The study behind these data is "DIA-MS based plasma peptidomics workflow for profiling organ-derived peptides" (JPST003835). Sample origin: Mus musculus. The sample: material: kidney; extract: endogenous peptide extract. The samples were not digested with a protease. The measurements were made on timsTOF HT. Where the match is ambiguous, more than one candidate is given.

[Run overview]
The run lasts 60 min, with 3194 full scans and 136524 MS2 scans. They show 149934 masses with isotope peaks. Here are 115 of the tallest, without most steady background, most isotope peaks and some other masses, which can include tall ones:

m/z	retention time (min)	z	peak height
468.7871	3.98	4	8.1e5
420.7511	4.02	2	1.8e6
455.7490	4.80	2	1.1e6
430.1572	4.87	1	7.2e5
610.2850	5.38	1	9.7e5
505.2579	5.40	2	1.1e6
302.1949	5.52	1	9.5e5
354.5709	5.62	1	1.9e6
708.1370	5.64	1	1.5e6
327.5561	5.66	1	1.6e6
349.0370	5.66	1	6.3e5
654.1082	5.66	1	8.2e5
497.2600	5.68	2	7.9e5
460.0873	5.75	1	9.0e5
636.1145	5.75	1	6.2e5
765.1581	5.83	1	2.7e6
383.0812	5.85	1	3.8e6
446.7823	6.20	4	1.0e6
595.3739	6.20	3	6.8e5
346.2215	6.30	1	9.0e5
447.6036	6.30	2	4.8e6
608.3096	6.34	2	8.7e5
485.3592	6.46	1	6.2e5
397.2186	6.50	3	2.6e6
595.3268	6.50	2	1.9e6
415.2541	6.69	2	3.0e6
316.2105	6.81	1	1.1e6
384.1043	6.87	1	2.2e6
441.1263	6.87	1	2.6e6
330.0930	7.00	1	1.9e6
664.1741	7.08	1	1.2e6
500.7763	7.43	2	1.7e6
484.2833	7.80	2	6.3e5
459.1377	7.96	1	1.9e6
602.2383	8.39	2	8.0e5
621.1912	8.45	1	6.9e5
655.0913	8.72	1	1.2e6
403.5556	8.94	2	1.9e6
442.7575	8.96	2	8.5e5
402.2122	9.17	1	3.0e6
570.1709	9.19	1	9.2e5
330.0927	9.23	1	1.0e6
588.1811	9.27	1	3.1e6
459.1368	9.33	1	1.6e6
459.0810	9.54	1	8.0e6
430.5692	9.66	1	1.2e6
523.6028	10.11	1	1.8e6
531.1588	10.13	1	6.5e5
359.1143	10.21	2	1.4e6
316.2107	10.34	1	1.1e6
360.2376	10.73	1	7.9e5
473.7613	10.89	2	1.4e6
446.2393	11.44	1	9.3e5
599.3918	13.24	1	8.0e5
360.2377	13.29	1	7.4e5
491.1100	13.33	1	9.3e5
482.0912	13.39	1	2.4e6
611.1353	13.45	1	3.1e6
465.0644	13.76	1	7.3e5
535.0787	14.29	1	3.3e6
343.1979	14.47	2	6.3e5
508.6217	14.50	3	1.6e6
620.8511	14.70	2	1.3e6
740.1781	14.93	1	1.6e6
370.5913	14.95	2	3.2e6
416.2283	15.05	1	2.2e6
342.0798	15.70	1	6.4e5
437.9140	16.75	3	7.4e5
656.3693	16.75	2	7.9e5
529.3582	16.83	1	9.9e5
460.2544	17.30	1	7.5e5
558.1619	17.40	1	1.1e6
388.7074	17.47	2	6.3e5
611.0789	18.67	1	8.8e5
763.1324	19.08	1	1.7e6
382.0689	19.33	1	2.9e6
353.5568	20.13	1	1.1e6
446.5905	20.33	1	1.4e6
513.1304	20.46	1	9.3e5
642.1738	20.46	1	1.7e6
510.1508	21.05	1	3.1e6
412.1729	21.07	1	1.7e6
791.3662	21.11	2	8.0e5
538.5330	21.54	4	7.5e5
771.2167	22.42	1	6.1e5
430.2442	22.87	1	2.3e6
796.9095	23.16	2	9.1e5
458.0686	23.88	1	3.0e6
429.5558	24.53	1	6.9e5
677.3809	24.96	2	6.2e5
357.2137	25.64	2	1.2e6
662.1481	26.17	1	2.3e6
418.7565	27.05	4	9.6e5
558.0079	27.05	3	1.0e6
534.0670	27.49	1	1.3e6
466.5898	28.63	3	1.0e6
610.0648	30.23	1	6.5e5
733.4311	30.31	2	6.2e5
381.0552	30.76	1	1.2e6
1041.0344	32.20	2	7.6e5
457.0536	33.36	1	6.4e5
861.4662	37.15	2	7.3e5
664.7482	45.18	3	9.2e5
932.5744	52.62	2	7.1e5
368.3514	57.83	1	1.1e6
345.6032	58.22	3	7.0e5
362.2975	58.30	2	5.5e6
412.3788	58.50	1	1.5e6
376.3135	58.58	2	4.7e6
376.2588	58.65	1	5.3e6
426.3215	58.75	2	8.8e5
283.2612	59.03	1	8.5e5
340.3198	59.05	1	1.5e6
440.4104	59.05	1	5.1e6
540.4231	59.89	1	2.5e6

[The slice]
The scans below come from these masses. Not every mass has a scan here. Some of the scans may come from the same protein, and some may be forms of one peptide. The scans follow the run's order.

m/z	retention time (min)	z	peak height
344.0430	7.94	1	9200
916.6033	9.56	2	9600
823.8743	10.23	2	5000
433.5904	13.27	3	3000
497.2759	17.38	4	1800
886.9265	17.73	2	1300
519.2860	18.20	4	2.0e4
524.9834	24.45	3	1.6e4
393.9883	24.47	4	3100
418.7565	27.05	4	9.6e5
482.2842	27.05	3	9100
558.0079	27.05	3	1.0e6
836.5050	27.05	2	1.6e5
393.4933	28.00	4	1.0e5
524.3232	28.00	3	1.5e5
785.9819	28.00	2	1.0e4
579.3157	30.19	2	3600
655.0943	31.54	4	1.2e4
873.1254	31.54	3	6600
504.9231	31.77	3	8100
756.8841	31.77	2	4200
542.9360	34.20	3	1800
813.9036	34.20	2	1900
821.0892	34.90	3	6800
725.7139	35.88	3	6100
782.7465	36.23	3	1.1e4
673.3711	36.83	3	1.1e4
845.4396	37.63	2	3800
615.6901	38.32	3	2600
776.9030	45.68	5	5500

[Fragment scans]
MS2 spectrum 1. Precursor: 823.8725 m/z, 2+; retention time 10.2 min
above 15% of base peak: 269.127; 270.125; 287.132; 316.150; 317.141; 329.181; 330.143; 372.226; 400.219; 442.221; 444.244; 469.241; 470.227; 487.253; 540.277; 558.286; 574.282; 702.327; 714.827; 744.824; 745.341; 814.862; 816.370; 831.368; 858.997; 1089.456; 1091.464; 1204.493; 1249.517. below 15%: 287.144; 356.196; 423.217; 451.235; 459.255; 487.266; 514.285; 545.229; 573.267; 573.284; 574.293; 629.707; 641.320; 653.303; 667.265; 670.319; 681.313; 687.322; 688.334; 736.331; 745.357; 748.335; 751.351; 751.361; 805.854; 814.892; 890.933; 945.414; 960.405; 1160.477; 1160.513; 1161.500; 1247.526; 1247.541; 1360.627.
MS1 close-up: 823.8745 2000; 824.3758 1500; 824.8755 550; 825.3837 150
Fragment matches: 269.127 [b3-H2O] | 287.132 [b3] | 316.150 [y3] | 329.181 [internal-SQL] | 400.219 [b4] | 444.244 [y4] | 459.255 [a5] | 469.241 [b5-H2O] | 470.227 [b5-NH3] | 487.253 [b5] | 540.277 [b6-H2O] | 545.229 [y9++] | 558.286 [b6] | 573.284 [y5] | 687.322 [b7] | 702.327 [y6] | 714.827 [b13++] | 736.331 [y13-NH3++] | 744.824 [y13++] | 814.862 [parent-H2O++] | 816.370 [b8] | 831.368 [y7] | 945.414 [b9] | 960.405 [y8] | 1089.456 [y9] | 1247.526 [y11] | 1360.627 [y12]
Leading candidate: ASQLSAEEEEEKPAE [firm]
Protein: Homeobox protein Hox-B6 (Hoxb6, P09023)

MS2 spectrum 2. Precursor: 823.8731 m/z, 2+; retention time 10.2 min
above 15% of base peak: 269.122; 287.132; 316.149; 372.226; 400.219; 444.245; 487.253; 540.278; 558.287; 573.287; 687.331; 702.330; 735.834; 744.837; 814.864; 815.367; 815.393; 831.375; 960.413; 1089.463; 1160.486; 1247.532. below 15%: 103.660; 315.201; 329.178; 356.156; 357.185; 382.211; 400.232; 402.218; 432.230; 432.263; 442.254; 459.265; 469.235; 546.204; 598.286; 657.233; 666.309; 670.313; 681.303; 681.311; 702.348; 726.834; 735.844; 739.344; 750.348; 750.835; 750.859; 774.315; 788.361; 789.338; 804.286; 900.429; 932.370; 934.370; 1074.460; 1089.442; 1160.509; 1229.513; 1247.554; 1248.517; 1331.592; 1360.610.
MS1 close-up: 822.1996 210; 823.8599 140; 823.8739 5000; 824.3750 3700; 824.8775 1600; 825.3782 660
Same precursor as scan 1 and at about the same time. Shared peaks include that scan's y5, y6, y7, y8, y9, y11, y12 and y13++.
Fragment matches: 269.122 [b3-H2O] | 287.132 [b3] | 316.149 [y3] | 372.226 [a4] | 382.211 [b4-H2O] | 400.219 [b4] | 444.245 [y4] | 469.235 [b5-H2O] | 487.253 [b5] | 540.278 [b6-H2O] | 558.287 [b6] | 573.287 [y5] | 666.309 [b12++] | 670.313 [b7-NH3] | 687.331 [b7] | 702.330 [y6] | 735.834 [y13-H2O++] | 744.837 [y13++] | 750.348 [b14++] | 788.361 [y14++] | 814.864 [parent-H2O++] | 815.367 [parent-NH3++] | 831.375 [y7] | 960.413 [y8] | 1074.460 [b10] | 1089.463 [y9] | 1160.486 [y10] | 1229.513 [y11-H2O] | 1247.532 [y11] | 1331.592 [b12] | 1360.610 [y12]
Leading candidate: ASQLSAEEEEEKPAE [firm]
Protein: Homeobox protein Hox-B6 (Hoxb6, P09023)

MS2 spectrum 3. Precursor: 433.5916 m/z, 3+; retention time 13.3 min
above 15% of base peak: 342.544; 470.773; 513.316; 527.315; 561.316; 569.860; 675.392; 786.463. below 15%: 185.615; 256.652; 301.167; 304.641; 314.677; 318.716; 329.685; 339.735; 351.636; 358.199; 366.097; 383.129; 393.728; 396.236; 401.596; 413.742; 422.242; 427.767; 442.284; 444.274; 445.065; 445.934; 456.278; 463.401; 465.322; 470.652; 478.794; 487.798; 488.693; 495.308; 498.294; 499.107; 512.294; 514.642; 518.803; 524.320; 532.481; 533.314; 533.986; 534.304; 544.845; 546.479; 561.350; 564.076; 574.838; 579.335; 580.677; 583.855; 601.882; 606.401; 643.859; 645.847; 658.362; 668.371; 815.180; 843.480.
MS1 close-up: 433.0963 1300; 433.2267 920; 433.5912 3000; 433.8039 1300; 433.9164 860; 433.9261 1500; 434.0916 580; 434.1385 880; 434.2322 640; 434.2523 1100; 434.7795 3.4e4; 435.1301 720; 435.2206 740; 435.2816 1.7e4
Fragment matches: 329.685 [b5++] | 393.728 [b6++] | 422.242 [b7++] | 456.278 [y4] | 470.773 [b8++] | 518.803 [b9-NH3++] | 527.315 [b9++] | 533.314 [a4] | 561.316 [b4] | 583.855 [b10++] | 658.362 [b5] | 786.463 [b6] | 843.480 [b7]
Leading candidate: RKFEPKGPLIN [firm]
Protein: Beta-galactosidase (Glb1, P23780)

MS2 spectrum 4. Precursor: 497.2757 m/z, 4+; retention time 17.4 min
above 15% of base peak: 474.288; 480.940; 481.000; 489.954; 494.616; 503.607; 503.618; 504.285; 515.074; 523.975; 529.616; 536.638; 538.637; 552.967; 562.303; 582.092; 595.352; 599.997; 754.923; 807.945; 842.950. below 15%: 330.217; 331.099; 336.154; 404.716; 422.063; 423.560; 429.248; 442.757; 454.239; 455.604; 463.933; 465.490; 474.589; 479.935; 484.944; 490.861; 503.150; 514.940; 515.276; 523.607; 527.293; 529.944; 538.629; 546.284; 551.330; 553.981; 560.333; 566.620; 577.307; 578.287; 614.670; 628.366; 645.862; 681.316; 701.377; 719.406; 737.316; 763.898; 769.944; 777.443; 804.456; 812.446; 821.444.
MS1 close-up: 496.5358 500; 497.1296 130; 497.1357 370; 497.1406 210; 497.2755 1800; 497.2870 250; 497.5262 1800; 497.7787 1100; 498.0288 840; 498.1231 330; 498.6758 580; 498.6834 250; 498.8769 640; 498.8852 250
Fragment matches: no assignments
Leading candidate: unassigned

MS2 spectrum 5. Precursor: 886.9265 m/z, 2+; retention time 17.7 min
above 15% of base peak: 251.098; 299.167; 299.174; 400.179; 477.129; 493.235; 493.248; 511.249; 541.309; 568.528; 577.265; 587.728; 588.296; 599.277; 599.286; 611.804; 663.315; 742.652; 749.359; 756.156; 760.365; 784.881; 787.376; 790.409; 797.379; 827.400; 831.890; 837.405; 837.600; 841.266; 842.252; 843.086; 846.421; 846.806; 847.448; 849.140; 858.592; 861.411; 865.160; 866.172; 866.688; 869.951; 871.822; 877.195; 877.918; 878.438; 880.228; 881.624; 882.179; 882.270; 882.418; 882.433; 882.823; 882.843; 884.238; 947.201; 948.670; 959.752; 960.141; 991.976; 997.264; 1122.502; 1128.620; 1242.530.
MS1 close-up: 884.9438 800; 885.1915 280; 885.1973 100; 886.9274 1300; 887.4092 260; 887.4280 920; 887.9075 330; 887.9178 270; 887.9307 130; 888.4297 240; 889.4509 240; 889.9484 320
Fragment matches: 299.174 [b3] | 599.277 [b7] | 749.359 [b9-H2O] | 787.376 [y16++] | 790.409 [y7] | 827.400 [b17++] | 877.918 [parent-H2O++]
Leading candidate: QAVGAGDPASELRDQAST [good]
Protein: dCTP pyrophosphatase 1 (Dctpp1, Q9QY93)

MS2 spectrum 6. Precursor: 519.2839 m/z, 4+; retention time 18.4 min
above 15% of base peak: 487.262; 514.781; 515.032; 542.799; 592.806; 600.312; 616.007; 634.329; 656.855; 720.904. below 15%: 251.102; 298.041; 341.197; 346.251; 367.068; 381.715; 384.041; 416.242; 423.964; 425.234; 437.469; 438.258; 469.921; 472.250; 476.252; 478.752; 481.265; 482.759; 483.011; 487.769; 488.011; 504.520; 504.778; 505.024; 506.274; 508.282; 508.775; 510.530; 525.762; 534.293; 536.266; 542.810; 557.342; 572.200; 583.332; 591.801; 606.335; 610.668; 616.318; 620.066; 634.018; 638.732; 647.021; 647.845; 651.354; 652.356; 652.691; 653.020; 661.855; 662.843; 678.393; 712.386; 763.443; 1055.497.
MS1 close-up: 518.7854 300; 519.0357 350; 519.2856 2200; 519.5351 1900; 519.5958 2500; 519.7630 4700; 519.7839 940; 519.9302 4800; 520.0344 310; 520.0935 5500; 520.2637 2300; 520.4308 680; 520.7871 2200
Fragment matches: 251.102 [internal-YS] | 381.715 [b6++] | 438.258 [b7++] | 487.262 [b4] | 514.781 [parent-H2O++++] | 515.032 [parent-NH3++++] | 542.799 [y8++] | 591.801 [y9-NH3++] | 600.312 [y9++] | 606.335 [a5] | 616.318 [b5-H2O] | 634.329 [b5] | 647.845 [y10-H2O++] | 656.855 [y10++] | 678.393 [y5] | 712.386 [y11-NH3++] | 720.904 [y11++]
Leading candidate: TQRTFKLDYSRDRFLK [good]
Protein: Beta-galactosidase (Glb1, P23780)

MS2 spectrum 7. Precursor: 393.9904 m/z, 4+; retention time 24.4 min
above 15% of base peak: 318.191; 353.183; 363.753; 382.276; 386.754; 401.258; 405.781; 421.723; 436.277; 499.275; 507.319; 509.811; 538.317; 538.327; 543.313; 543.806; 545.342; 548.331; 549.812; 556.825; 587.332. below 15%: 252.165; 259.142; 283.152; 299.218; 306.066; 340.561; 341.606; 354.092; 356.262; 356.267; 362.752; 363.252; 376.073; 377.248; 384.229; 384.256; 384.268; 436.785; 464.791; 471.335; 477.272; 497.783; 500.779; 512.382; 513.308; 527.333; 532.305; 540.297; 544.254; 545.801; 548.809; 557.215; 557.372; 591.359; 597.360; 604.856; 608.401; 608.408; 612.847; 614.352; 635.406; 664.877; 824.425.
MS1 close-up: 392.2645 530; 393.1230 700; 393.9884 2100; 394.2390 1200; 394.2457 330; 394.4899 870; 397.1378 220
Fragment matches: 356.267 [a4] | 384.256 [b4] | 436.277 [y8++] | 509.811 [y9++] | 527.333 [y5-H2O] | 538.327 [y10++] | 543.313 [b11++] | 545.342 [y5] | 612.847 [b12-NH3++] | 664.877 [y13-NH3++]
Leading candidate: KVGVNGFGRIGRLVT [good]
Protein: Glyceraldehyde-3-phosphate dehydrogenase (Gapdh, P16858)

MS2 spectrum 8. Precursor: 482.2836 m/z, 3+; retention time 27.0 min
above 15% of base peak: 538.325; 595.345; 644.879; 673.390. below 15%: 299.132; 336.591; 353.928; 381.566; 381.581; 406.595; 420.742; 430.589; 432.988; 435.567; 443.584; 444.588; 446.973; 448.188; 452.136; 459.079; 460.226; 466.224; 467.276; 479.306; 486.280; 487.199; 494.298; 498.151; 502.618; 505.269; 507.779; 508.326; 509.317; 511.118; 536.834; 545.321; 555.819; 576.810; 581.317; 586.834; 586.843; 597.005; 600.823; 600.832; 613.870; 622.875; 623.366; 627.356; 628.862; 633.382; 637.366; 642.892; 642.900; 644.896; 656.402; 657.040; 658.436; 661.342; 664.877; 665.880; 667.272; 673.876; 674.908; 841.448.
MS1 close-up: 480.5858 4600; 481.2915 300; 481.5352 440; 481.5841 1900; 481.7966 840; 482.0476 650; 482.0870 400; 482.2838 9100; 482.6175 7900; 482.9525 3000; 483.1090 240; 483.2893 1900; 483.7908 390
Fragment matches: 538.325 [y10++] | 586.834 [y11-NH3++] | 595.345 [y11++] | 644.879 [y12++] | 664.877 [y13-NH3++] | 673.390 [y13++]
Leading candidate: VGVNGFGRIGRLVT [good]
Protein: Glyceraldehyde-3-phosphate dehydrogenase (Gapdh, P16858)

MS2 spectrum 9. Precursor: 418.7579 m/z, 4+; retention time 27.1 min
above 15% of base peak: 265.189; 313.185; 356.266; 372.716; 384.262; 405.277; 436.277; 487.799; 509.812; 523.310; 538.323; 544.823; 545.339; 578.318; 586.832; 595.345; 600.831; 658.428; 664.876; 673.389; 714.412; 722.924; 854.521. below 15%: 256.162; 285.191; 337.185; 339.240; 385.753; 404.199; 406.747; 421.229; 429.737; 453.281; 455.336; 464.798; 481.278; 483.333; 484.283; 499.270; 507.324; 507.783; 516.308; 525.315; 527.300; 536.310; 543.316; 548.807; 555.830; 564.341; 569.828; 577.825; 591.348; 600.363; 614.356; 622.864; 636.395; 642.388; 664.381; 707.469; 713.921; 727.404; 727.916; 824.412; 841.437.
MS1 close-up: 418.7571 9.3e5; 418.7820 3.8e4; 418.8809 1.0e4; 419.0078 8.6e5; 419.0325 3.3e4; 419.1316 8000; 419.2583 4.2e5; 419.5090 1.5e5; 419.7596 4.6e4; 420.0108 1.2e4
Compared with scan 7, the neutral mass is about 99.07 Da heavier. The peaks in common include that scan's y5, y8++, y9++ and y10++. Moved by the same mass: scan 7's b4 to 483.333 (b5 here).
Fragment matches: 285.191 [internal-KVG] | 356.266 [a4] | 384.262 [b4] | 421.229 [b9-NH3++] | 436.277 [y8++] | 455.336 [a5] | 483.333 [b5] | 509.812 [y9++] | 538.323 [y10++] | 545.339 [y5] | 555.830 [b11-NH3++] | 564.341 [b11++] | 586.832 [y11-NH3++] | 595.345 [y11++] | 658.428 [y6] | 664.381 [y13-H2O++] | 664.876 [y13-NH3++] | 673.389 [y13++] | 713.921 [y14-H2O++] | 714.412 [y14-NH3++] | 722.924 [y14++] | 854.521 [y8-NH3]
Leading candidate: VKVGVNGFGRIGRLVT [firm]
Protein: Glyceraldehyde-3-phosphate dehydrogenase (Gapdh, P16858)

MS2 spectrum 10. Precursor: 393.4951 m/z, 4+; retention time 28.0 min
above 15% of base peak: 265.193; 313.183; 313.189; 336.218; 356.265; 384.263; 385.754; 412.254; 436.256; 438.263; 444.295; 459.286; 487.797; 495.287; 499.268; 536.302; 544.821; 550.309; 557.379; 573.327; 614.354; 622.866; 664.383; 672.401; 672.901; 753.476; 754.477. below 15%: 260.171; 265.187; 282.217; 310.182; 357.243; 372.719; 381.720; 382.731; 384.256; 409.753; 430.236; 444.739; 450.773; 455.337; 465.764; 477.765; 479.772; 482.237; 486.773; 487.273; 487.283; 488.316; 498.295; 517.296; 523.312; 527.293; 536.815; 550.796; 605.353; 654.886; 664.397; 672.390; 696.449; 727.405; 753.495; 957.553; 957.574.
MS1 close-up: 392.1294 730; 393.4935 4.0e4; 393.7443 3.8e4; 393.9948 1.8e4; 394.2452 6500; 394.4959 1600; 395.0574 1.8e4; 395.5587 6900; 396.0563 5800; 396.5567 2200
Relative to scan 9, the neutral mass is about 101.05 Da lighter. Recurring here: scan 9's b4. Shifted by that mass, divided by the ion's charge: that scan's y5 to 444.295 (y4 here), y6 to 557.379 (y5 here), y8++ to 385.754 (y7++ here), y9++ to 459.286 (y8++ here), y10++ to 487.797 (y9++ here).
Fragment matches: 356.265 [a4] | 357.243 [y6++] | 384.263 [b4] | 385.754 [y7++] | 444.295 [y4] | 450.773 [y8-NH3++] | 459.286 [y8++] | 487.797 [y9++] | 536.302 [y10-NH3++] | 544.821 [y10++] | 557.379 [y5] | 614.354 [y12-NH3++] | 622.866 [y12++] | 672.401 [y13++] | 672.901 [y13++ 13C] | 696.449 [y6-NH3] | 753.476 [y7-NH3] | 957.553 [y9-NH3]
Leading candidate: VKVGVNGFGRIGRLV [firm]
Protein: Glyceraldehyde-3-phosphate dehydrogenase (Gapdh, P16858)

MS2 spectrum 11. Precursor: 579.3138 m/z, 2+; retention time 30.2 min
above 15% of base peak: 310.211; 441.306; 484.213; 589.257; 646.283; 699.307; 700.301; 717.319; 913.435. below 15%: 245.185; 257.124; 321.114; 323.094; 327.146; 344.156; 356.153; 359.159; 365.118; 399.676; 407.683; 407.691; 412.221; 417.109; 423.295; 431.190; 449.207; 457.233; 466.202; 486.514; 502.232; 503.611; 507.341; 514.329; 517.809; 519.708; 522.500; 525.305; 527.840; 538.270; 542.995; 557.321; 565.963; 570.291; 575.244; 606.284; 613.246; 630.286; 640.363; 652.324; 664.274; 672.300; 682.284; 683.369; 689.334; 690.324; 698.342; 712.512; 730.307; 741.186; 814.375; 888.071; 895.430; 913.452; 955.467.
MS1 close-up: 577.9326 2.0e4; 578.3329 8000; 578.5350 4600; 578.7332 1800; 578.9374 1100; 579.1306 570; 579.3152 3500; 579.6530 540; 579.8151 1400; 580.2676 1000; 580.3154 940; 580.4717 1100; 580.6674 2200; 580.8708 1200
Fragment matches: 245.185 [y2] | 257.124 [internal-QQ] | 310.211 [internal-PVL] | 344.156 [b3] | 423.295 [y4-H2O] | 431.190 [b4] | 441.306 [y4] | 484.213 [b5-H2O] | 502.232 [b5] | 589.257 [b6] | 646.283 [b7] | 699.307 [b8-H2O] | 700.301 [b8-NH3] | 717.319 [b8] | 814.375 [b9] | 895.430 [b10-H2O] | 913.435 [b10]
Leading candidate: SQQSASGAPVLL [firm]
Protein: Persulfide dioxygenase ETHE1, mitochondrial (Ethe1, Q9DCM0)

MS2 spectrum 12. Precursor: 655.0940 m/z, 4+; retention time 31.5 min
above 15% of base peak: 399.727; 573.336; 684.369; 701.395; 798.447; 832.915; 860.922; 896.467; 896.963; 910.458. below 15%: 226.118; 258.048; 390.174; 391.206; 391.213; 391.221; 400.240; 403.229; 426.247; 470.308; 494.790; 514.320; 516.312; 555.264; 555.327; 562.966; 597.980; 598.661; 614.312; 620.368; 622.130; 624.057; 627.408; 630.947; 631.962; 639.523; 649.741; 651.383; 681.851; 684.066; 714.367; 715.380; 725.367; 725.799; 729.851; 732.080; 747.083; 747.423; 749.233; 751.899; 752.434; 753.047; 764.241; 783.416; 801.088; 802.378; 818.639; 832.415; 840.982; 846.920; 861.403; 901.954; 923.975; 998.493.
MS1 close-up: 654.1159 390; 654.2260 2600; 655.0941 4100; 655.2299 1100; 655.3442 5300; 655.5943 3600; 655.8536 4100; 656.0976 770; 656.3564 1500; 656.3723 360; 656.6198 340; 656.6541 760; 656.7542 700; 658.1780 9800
Fragment matches: 226.118 [internal-PQ] | 391.206 [internal-RAY] | 391.213 [y7-NH3++] | 399.727 [y7++] | 403.229 [y3] | 516.312 [y4] | 555.327 [y5-H2O] | 573.336 [y5] | 681.851 [b12++] | 684.369 [y6-NH3] | 701.395 [y6] | 725.367 [b13++] | 798.447 [y7] | 832.415 [b15++] | 832.915 [b15++ 13C] | 860.922 [b16++] | 901.954 [b17-NH3++] | 910.458 [b17++]
Leading candidate: SPFNGVRDRAYVSVDGVPQGILDR [good]
Protein: Beta-galactosidase (Glb1, P23780)

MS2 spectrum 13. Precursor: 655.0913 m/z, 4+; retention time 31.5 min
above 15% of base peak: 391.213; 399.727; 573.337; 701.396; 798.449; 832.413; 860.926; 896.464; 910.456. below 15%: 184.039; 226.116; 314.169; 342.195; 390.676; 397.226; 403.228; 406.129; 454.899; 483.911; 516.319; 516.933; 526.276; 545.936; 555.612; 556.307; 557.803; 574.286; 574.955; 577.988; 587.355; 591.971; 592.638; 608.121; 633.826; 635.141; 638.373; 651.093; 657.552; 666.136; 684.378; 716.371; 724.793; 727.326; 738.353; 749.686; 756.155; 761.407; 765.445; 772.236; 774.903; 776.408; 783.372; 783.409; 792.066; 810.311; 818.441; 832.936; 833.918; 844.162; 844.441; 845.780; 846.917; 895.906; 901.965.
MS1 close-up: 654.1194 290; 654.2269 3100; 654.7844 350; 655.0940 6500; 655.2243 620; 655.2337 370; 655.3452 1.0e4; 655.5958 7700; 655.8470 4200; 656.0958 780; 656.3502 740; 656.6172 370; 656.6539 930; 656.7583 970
The same precursor as scan 12 and at about the same time. Shared peaks include scan 12's b16++, b17++, y3, y4, y5, y6, y7 and y7++.
Fragment matches: 342.195 [y6-H2O++] | 391.213 [y7-NH3++] | 399.727 [y7++] | 403.228 [y3] | 454.899 [b12+++] | 483.911 [b13+++] | 516.319 [y4] | 516.933 [b14+++] | 526.276 [y10-H2O++] | 556.307 [y5-NH3] | 573.337 [y5] | 574.286 [b16+++] | 684.378 [y6-NH3] | 701.396 [y6] | 716.371 [b13-H2O++] | 774.903 [b14++] | 798.449 [y7] | 832.413 [b15++] | 860.926 [b16++] | 910.456 [b17++]
Leading candidate: SPFNGVRDRAYVSVDGVPQGILDR [good]
Protein: Beta-galactosidase (Glb1, P23780)

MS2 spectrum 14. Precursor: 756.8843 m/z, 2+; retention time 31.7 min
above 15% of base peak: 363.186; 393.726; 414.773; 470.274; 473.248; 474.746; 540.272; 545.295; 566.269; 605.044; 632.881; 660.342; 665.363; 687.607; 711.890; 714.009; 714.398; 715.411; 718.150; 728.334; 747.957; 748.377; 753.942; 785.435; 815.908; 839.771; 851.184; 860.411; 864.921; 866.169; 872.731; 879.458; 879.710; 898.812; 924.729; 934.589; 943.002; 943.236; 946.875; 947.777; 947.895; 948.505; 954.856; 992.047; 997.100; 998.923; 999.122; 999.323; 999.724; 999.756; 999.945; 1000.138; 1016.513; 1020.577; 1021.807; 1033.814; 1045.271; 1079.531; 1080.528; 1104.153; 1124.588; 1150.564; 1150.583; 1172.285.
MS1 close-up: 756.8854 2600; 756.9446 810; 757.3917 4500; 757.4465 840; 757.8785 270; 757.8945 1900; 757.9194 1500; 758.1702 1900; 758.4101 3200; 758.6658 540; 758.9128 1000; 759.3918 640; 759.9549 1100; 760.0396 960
Fragment matches: 363.186 [y3] | 470.274 [b4] | 474.746 [b8++] | 540.272 [b9++] | 714.398 [b6] | 728.334 [y6] | 748.377 [parent-NH3++] | 785.435 [b7] | 948.505 [b8] | 1079.531 [b9] | 1150.583 [b10]
Leading candidate: RVVDLMAYMASKE [firm]
Protein: Glyceraldehyde-3-phosphate dehydrogenase (Gapdh, P16858)

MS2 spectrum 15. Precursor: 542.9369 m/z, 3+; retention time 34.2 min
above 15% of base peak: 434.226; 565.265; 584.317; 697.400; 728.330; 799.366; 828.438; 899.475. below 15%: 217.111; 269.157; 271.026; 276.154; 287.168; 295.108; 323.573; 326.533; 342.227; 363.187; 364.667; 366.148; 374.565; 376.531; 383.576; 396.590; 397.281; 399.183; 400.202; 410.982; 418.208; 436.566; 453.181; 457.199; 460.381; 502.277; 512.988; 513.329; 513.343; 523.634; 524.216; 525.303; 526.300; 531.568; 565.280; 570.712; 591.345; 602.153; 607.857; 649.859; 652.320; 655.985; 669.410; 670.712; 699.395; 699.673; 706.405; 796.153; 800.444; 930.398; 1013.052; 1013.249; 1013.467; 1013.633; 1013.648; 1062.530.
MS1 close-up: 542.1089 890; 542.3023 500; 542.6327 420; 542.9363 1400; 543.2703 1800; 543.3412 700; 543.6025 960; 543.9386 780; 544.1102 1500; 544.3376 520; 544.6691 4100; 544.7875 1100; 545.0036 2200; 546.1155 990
Relative to scan 14, the neutral mass is about 114.03 Da heavier. Recurring here: that scan's y3 and y6. Moved by the same mass: that scan's b4 to 584.317 (b5 here), b6 to 828.438 (b7 here), b7 to 899.475 (b8 here), b8 to 1062.530 (b9 here).
Fragment matches: 276.154 [y2] | 342.227 [a3] | 363.187 [y3] | 364.667 [y6++] | 366.148 [internal-MAY] | 418.208 [internal-MASK] | 434.226 [y4] | 453.181 [internal-YMAS] | 457.199 [y8-NH3++] | 565.265 [y5] | 584.317 [b5] | 697.400 [b6] | 728.330 [y6] | 799.366 [y7] | 800.444 [a7] | 828.438 [b7] | 899.475 [b8] | 930.398 [y8] | 1062.530 [b9]
Leading candidate: NRVVDLMAYMASKE [firm]
Protein: Glyceraldehyde-3-phosphate dehydrogenase (Gapdh, P16858)

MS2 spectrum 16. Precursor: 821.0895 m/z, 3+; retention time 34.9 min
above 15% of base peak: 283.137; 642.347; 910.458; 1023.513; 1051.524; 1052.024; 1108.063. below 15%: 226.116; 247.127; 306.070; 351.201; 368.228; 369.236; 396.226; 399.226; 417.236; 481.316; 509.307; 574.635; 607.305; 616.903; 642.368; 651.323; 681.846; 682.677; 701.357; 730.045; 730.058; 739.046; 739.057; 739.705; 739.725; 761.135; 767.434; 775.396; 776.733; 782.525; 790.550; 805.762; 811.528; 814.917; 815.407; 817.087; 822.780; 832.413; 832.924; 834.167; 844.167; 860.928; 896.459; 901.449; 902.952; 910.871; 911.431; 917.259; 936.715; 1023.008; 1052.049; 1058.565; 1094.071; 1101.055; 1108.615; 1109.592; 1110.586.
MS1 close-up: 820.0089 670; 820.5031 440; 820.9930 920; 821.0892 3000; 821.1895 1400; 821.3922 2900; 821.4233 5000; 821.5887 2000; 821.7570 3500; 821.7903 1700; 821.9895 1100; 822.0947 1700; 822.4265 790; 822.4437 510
Against scan 13, the neutral mass is about 156.09 Da lighter. The peaks in common include that scan's b15++, b16++ and b17++. Shifted by that mass: that scan's y5 to 417.236 (y4 here), y7 to 642.347 (y6 here).
Fragment matches: 247.127 [y2] | 396.226 [internal-PQGI] | 399.226 [y4-H2O] | 417.236 [y4] | 509.307 [internal-PQGIL] | 642.347 [y6] | 681.846 [b12++] | 815.407 [parent-NH3+++] | 832.413 [b15++] | 860.928 [b16++] | 901.449 [b17-H2O++] | 910.458 [b17++] | 1023.008 [b19++] | 1023.513 [b19++ 13C] | 1051.524 [b20++] | 1052.024 [b20++ 13C] | 1108.063 [b21++]
Leading candidate: SPFNGVRDRAYVSVDGVPQGILD [good]
Protein: Beta-galactosidase (Glb1, P23780)

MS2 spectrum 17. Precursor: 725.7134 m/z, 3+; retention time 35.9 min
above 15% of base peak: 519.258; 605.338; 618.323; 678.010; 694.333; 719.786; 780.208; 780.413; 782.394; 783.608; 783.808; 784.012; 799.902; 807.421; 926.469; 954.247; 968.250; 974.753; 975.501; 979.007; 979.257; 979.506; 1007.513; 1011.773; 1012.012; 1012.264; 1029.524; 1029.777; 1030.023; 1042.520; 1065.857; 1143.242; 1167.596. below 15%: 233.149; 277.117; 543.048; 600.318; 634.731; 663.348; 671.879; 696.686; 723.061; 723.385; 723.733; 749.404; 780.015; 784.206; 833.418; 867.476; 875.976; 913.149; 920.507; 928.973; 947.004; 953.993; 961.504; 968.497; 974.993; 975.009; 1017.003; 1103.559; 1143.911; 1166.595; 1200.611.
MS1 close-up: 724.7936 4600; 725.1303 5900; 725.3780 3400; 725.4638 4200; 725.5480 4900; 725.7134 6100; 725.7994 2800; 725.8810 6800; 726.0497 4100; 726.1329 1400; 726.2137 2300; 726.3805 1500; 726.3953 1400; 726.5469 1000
Fragment matches: 694.333 [y6] | 780.413 [y14++] | 807.421 [y7] | 926.469 [b16-H2O++] | 979.007 [b17++] | 979.506 [b17++ 13C] | 1029.524 [b9]
Leading candidate: QLSRMIENGPKNIYPQSTV [good]
Protein: Tetratricopeptide repeat protein 16 (Ttc16, Q8C1F5)

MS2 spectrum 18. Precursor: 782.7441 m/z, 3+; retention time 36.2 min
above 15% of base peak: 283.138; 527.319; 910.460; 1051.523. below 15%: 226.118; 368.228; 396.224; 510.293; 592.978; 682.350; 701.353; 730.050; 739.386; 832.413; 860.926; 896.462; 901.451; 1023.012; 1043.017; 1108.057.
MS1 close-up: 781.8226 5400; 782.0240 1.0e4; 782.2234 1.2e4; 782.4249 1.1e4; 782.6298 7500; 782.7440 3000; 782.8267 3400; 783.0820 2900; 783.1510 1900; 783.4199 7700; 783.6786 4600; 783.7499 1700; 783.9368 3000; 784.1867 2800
Compared with scan 16, this peptide measures about 115.04 Da lighter. Shared peaks include that scan's b15++, b16++, b17++, b19++, b20++ and b21++. Moved by the same mass: scan 16's y6 to 527.319 (y5 here).
Fragment matches: 226.118 [internal-PQ] | 283.138 [internal-PQG] | 396.224 [internal-PQGI] | 510.293 [y5-NH3] | 527.319 [y5] | 832.413 [b15++] | 860.926 [b16++] | 901.451 [b17-H2O++] | 910.460 [b17++] | 1023.012 [b19++] | 1043.017 [b20-NH3++] | 1051.523 [b20++] | 1108.057 [b21++]
Leading candidate: SPFNGVRDRAYVSVDGVPQGIL [good]
Protein: Beta-galactosidase (Glb1, P23780)

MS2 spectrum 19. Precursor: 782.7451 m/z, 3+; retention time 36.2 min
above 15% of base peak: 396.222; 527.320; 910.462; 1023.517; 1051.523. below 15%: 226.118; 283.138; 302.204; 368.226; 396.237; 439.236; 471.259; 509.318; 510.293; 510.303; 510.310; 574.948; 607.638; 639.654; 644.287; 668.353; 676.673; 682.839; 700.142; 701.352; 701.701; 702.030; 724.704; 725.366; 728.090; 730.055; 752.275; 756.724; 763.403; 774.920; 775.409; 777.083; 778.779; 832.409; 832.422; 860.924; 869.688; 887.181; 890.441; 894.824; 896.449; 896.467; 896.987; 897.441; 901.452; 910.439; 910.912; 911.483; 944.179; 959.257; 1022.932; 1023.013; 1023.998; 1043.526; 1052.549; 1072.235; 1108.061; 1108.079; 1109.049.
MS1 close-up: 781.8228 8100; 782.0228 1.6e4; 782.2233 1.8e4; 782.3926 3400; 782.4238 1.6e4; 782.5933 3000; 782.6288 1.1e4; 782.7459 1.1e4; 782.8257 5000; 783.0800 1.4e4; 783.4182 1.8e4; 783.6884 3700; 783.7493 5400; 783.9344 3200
The same precursor as scan 18 and at about the same time. The peaks in common include that scan's b15++, b16++, b17++, b19++, b20++, b21++ and y5.
Fragment matches: 226.118 [internal-PQ] | 283.138 [internal-PQG] | 302.204 [y3] | 396.222 [internal-PQGI] | 510.293 [y5-NH3] | 527.320 [y5] | 725.366 [b13++] | 832.409 [b15++] | 860.924 [b16++] | 901.452 [b17-H2O++] | 910.462 [b17++] | 1023.013 [b19++] | 1023.517 [b19++ 13C] | 1051.523 [b20++] | 1108.061 [b21++]
Leading candidate: SPFNGVRDRAYVSVDGVPQGIL [good]
Protein: Beta-galactosidase (Glb1, P23780)

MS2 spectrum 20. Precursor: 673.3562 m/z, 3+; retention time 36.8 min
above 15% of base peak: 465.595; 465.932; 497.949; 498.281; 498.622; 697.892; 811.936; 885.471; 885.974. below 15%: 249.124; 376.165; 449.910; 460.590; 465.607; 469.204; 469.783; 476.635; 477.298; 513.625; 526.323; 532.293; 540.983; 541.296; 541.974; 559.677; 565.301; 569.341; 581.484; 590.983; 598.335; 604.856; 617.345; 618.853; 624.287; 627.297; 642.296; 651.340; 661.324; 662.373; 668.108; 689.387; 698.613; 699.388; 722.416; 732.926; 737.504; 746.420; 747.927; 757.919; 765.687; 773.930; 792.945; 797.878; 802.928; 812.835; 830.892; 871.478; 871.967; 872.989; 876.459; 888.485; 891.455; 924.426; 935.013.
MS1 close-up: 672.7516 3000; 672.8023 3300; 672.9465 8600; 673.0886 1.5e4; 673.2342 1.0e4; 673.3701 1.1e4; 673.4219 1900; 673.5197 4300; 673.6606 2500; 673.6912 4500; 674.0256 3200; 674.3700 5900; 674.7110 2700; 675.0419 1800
Fragment matches: 249.124 [y2] | 477.298 [b10++] | 604.856 [b13++] | 624.287 [y5] | 662.373 [b14++] | 689.387 [b15-NH3++] | 697.892 [b15++] | 746.420 [b16++] | 802.928 [b17-H2O++] | 811.936 [b17++] | 876.459 [b18-H2O++] | 885.471 [b18++] | 885.974 [b18++ 13C] | 935.013 [b19++]
Leading candidate: GGAKRVIISAPSADAPMFVM [good]
Protein: Glyceraldehyde-3-phosphate dehydrogenase (Gapdh, P16858)

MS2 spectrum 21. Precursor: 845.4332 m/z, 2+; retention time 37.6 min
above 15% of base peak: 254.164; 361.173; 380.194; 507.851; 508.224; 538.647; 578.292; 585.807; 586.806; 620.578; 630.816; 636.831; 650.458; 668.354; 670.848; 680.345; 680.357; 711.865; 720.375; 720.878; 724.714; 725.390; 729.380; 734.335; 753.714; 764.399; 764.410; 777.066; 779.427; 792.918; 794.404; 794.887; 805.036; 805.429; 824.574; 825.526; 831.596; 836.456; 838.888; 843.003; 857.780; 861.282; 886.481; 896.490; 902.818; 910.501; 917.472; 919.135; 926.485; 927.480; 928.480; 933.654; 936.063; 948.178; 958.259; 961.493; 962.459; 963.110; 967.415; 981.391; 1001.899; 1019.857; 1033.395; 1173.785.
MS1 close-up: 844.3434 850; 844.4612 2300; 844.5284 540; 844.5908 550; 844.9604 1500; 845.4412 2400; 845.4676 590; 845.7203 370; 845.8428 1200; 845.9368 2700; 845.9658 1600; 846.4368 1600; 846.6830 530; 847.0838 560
Fragment matches: 508.224 [b5] | 578.292 [b11-NH3++] | 670.848 [b13-H2O++] | 720.375 [b14-H2O++] | 720.878 [b14-NH3++] | 729.380 [y7] | 927.480 [y9] | 961.493 [b9]
Leading candidate: TGMAFRVPTPNVSVVD [good]
Protein: Glyceraldehyde-3-phosphate dehydrogenase (Gapdh, P16858) (or a close relative)

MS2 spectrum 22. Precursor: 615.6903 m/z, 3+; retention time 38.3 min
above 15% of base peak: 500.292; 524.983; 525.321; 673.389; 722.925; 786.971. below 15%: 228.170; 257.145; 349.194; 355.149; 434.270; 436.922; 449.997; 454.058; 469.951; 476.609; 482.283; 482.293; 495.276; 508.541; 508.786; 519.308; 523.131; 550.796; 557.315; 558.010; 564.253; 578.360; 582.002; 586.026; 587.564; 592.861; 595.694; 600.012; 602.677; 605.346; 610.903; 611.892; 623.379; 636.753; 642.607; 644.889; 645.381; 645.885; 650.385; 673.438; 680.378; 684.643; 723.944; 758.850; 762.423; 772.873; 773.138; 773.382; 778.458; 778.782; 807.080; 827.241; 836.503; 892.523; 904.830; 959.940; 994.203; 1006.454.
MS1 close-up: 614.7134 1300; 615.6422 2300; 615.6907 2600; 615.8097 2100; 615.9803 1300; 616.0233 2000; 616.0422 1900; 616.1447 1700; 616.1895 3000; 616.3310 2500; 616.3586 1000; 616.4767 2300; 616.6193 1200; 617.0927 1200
Against scan 9, this peptide measures about 173.05 Da heavier. Shared peaks include scan 9's y13++ and y14++. Moved by the same mass: that scan's b4 to 557.315 (b5 here).
Fragment matches: 228.170 [internal-VK] | 482.283 [b4-H2O] | 500.292 [b4] | 524.983 [y15+++] | 525.321 [y15+++ 13C] | 557.315 [b5] | 558.010 [y16+++] | 673.389 [y13++] | 722.925 [y14++] | 778.458 [y15-NH3++] | 786.971 [y15++] | 836.503 [y16++]
Leading candidate: (ac)-MVKVGVNGFGRIGRLVT [good]
Protein: Glyceraldehyde-3-phosphate dehydrogenase (Gapdh, P16858)

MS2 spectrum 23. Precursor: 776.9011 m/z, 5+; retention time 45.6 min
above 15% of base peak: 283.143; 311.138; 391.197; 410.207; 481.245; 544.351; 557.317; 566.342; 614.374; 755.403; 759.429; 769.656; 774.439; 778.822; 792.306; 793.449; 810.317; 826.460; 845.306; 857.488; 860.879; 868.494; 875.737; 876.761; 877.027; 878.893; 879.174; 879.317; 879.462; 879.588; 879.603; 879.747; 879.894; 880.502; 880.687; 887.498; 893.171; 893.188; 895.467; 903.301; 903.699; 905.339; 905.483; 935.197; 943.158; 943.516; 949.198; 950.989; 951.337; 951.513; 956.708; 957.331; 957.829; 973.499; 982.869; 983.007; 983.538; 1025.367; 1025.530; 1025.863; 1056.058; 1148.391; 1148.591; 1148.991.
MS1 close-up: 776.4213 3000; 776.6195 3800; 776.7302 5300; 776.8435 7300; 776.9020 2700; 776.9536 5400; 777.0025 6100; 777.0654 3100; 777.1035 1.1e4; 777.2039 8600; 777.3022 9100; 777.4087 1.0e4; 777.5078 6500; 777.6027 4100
Fragment matches: no assignments
Leading candidate: not identified

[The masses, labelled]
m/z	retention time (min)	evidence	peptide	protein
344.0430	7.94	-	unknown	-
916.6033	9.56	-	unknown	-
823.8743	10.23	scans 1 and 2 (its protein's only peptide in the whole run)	ASQLSAEEEEEKPAE	Hoxb6 (rests on one peptide)
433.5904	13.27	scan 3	RKFEPKGPLIN	Glb1
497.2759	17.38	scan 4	unknown	-
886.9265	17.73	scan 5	QAVGAGDPASELRDQAST	Dctpp1
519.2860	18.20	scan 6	TQRTFKLDYSRDRFLK	Glb1
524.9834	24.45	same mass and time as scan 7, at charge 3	KVGVNGFGRIGRLVT	Gapdh
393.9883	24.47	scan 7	KVGVNGFGRIGRLVT	Gapdh
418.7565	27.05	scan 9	VKVGVNGFGRIGRLVT	Gapdh
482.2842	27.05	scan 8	VGVNGFGRIGRLVT	Gapdh
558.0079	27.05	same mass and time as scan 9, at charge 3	VKVGVNGFGRIGRLVT	Gapdh
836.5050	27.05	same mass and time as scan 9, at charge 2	VKVGVNGFGRIGRLVT	Gapdh
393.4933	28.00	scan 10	VKVGVNGFGRIGRLV	Gapdh
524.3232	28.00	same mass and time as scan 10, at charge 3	VKVGVNGFGRIGRLV	Gapdh
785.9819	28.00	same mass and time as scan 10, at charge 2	VKVGVNGFGRIGRLV	Gapdh
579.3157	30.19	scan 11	SQQSASGAPVLL	Ethe1
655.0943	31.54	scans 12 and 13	SPFNGVRDRAYVSVDGVPQGILDR	Glb1
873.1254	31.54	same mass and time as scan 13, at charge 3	SPFNGVRDRAYVSVDGVPQGILDR	Glb1
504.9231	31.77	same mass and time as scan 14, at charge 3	RVVDLMAYMASKE	Gapdh
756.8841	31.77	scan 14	RVVDLMAYMASKE	Gapdh
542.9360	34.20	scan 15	NRVVDLMAYMASKE	Gapdh
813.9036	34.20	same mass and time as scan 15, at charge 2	NRVVDLMAYMASKE	Gapdh
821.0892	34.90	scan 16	SPFNGVRDRAYVSVDGVPQGILD	Glb1
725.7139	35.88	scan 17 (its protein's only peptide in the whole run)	QLSRMIENGPKNIYPQSTV	Ttc16 (rests on one peptide)
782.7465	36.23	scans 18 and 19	SPFNGVRDRAYVSVDGVPQGIL	Glb1
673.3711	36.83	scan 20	GGAKRVIISAPSADAPMFVM	Gapdh
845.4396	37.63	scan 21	TGMAFRVPTPNVSVVD	Gapdh (or a close relative)
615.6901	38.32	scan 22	(ac)-MVKVGVNGFGRIGRLVT	Gapdh
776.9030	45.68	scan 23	unknown	-

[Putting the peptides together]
- Scans 3, 6, 12, 13, 16, 18 and 19: 5 peptides of Beta-galactosidase (Glb1, P23780). These scans cover residues 29-44, 257-267 and 436-459 of its 647 residues.
- Scans 7, 8, 9, 10, 14, 15, 20, 21 and 22: 9 peptides of Glyceraldehyde-3-phosphate dehydrogenase (Gapdh, P16858). These scans cover residues 1-17, 112-131, 227-242 and 320-333 of its 333 residues. 1 of the peptides could also come from a close relative.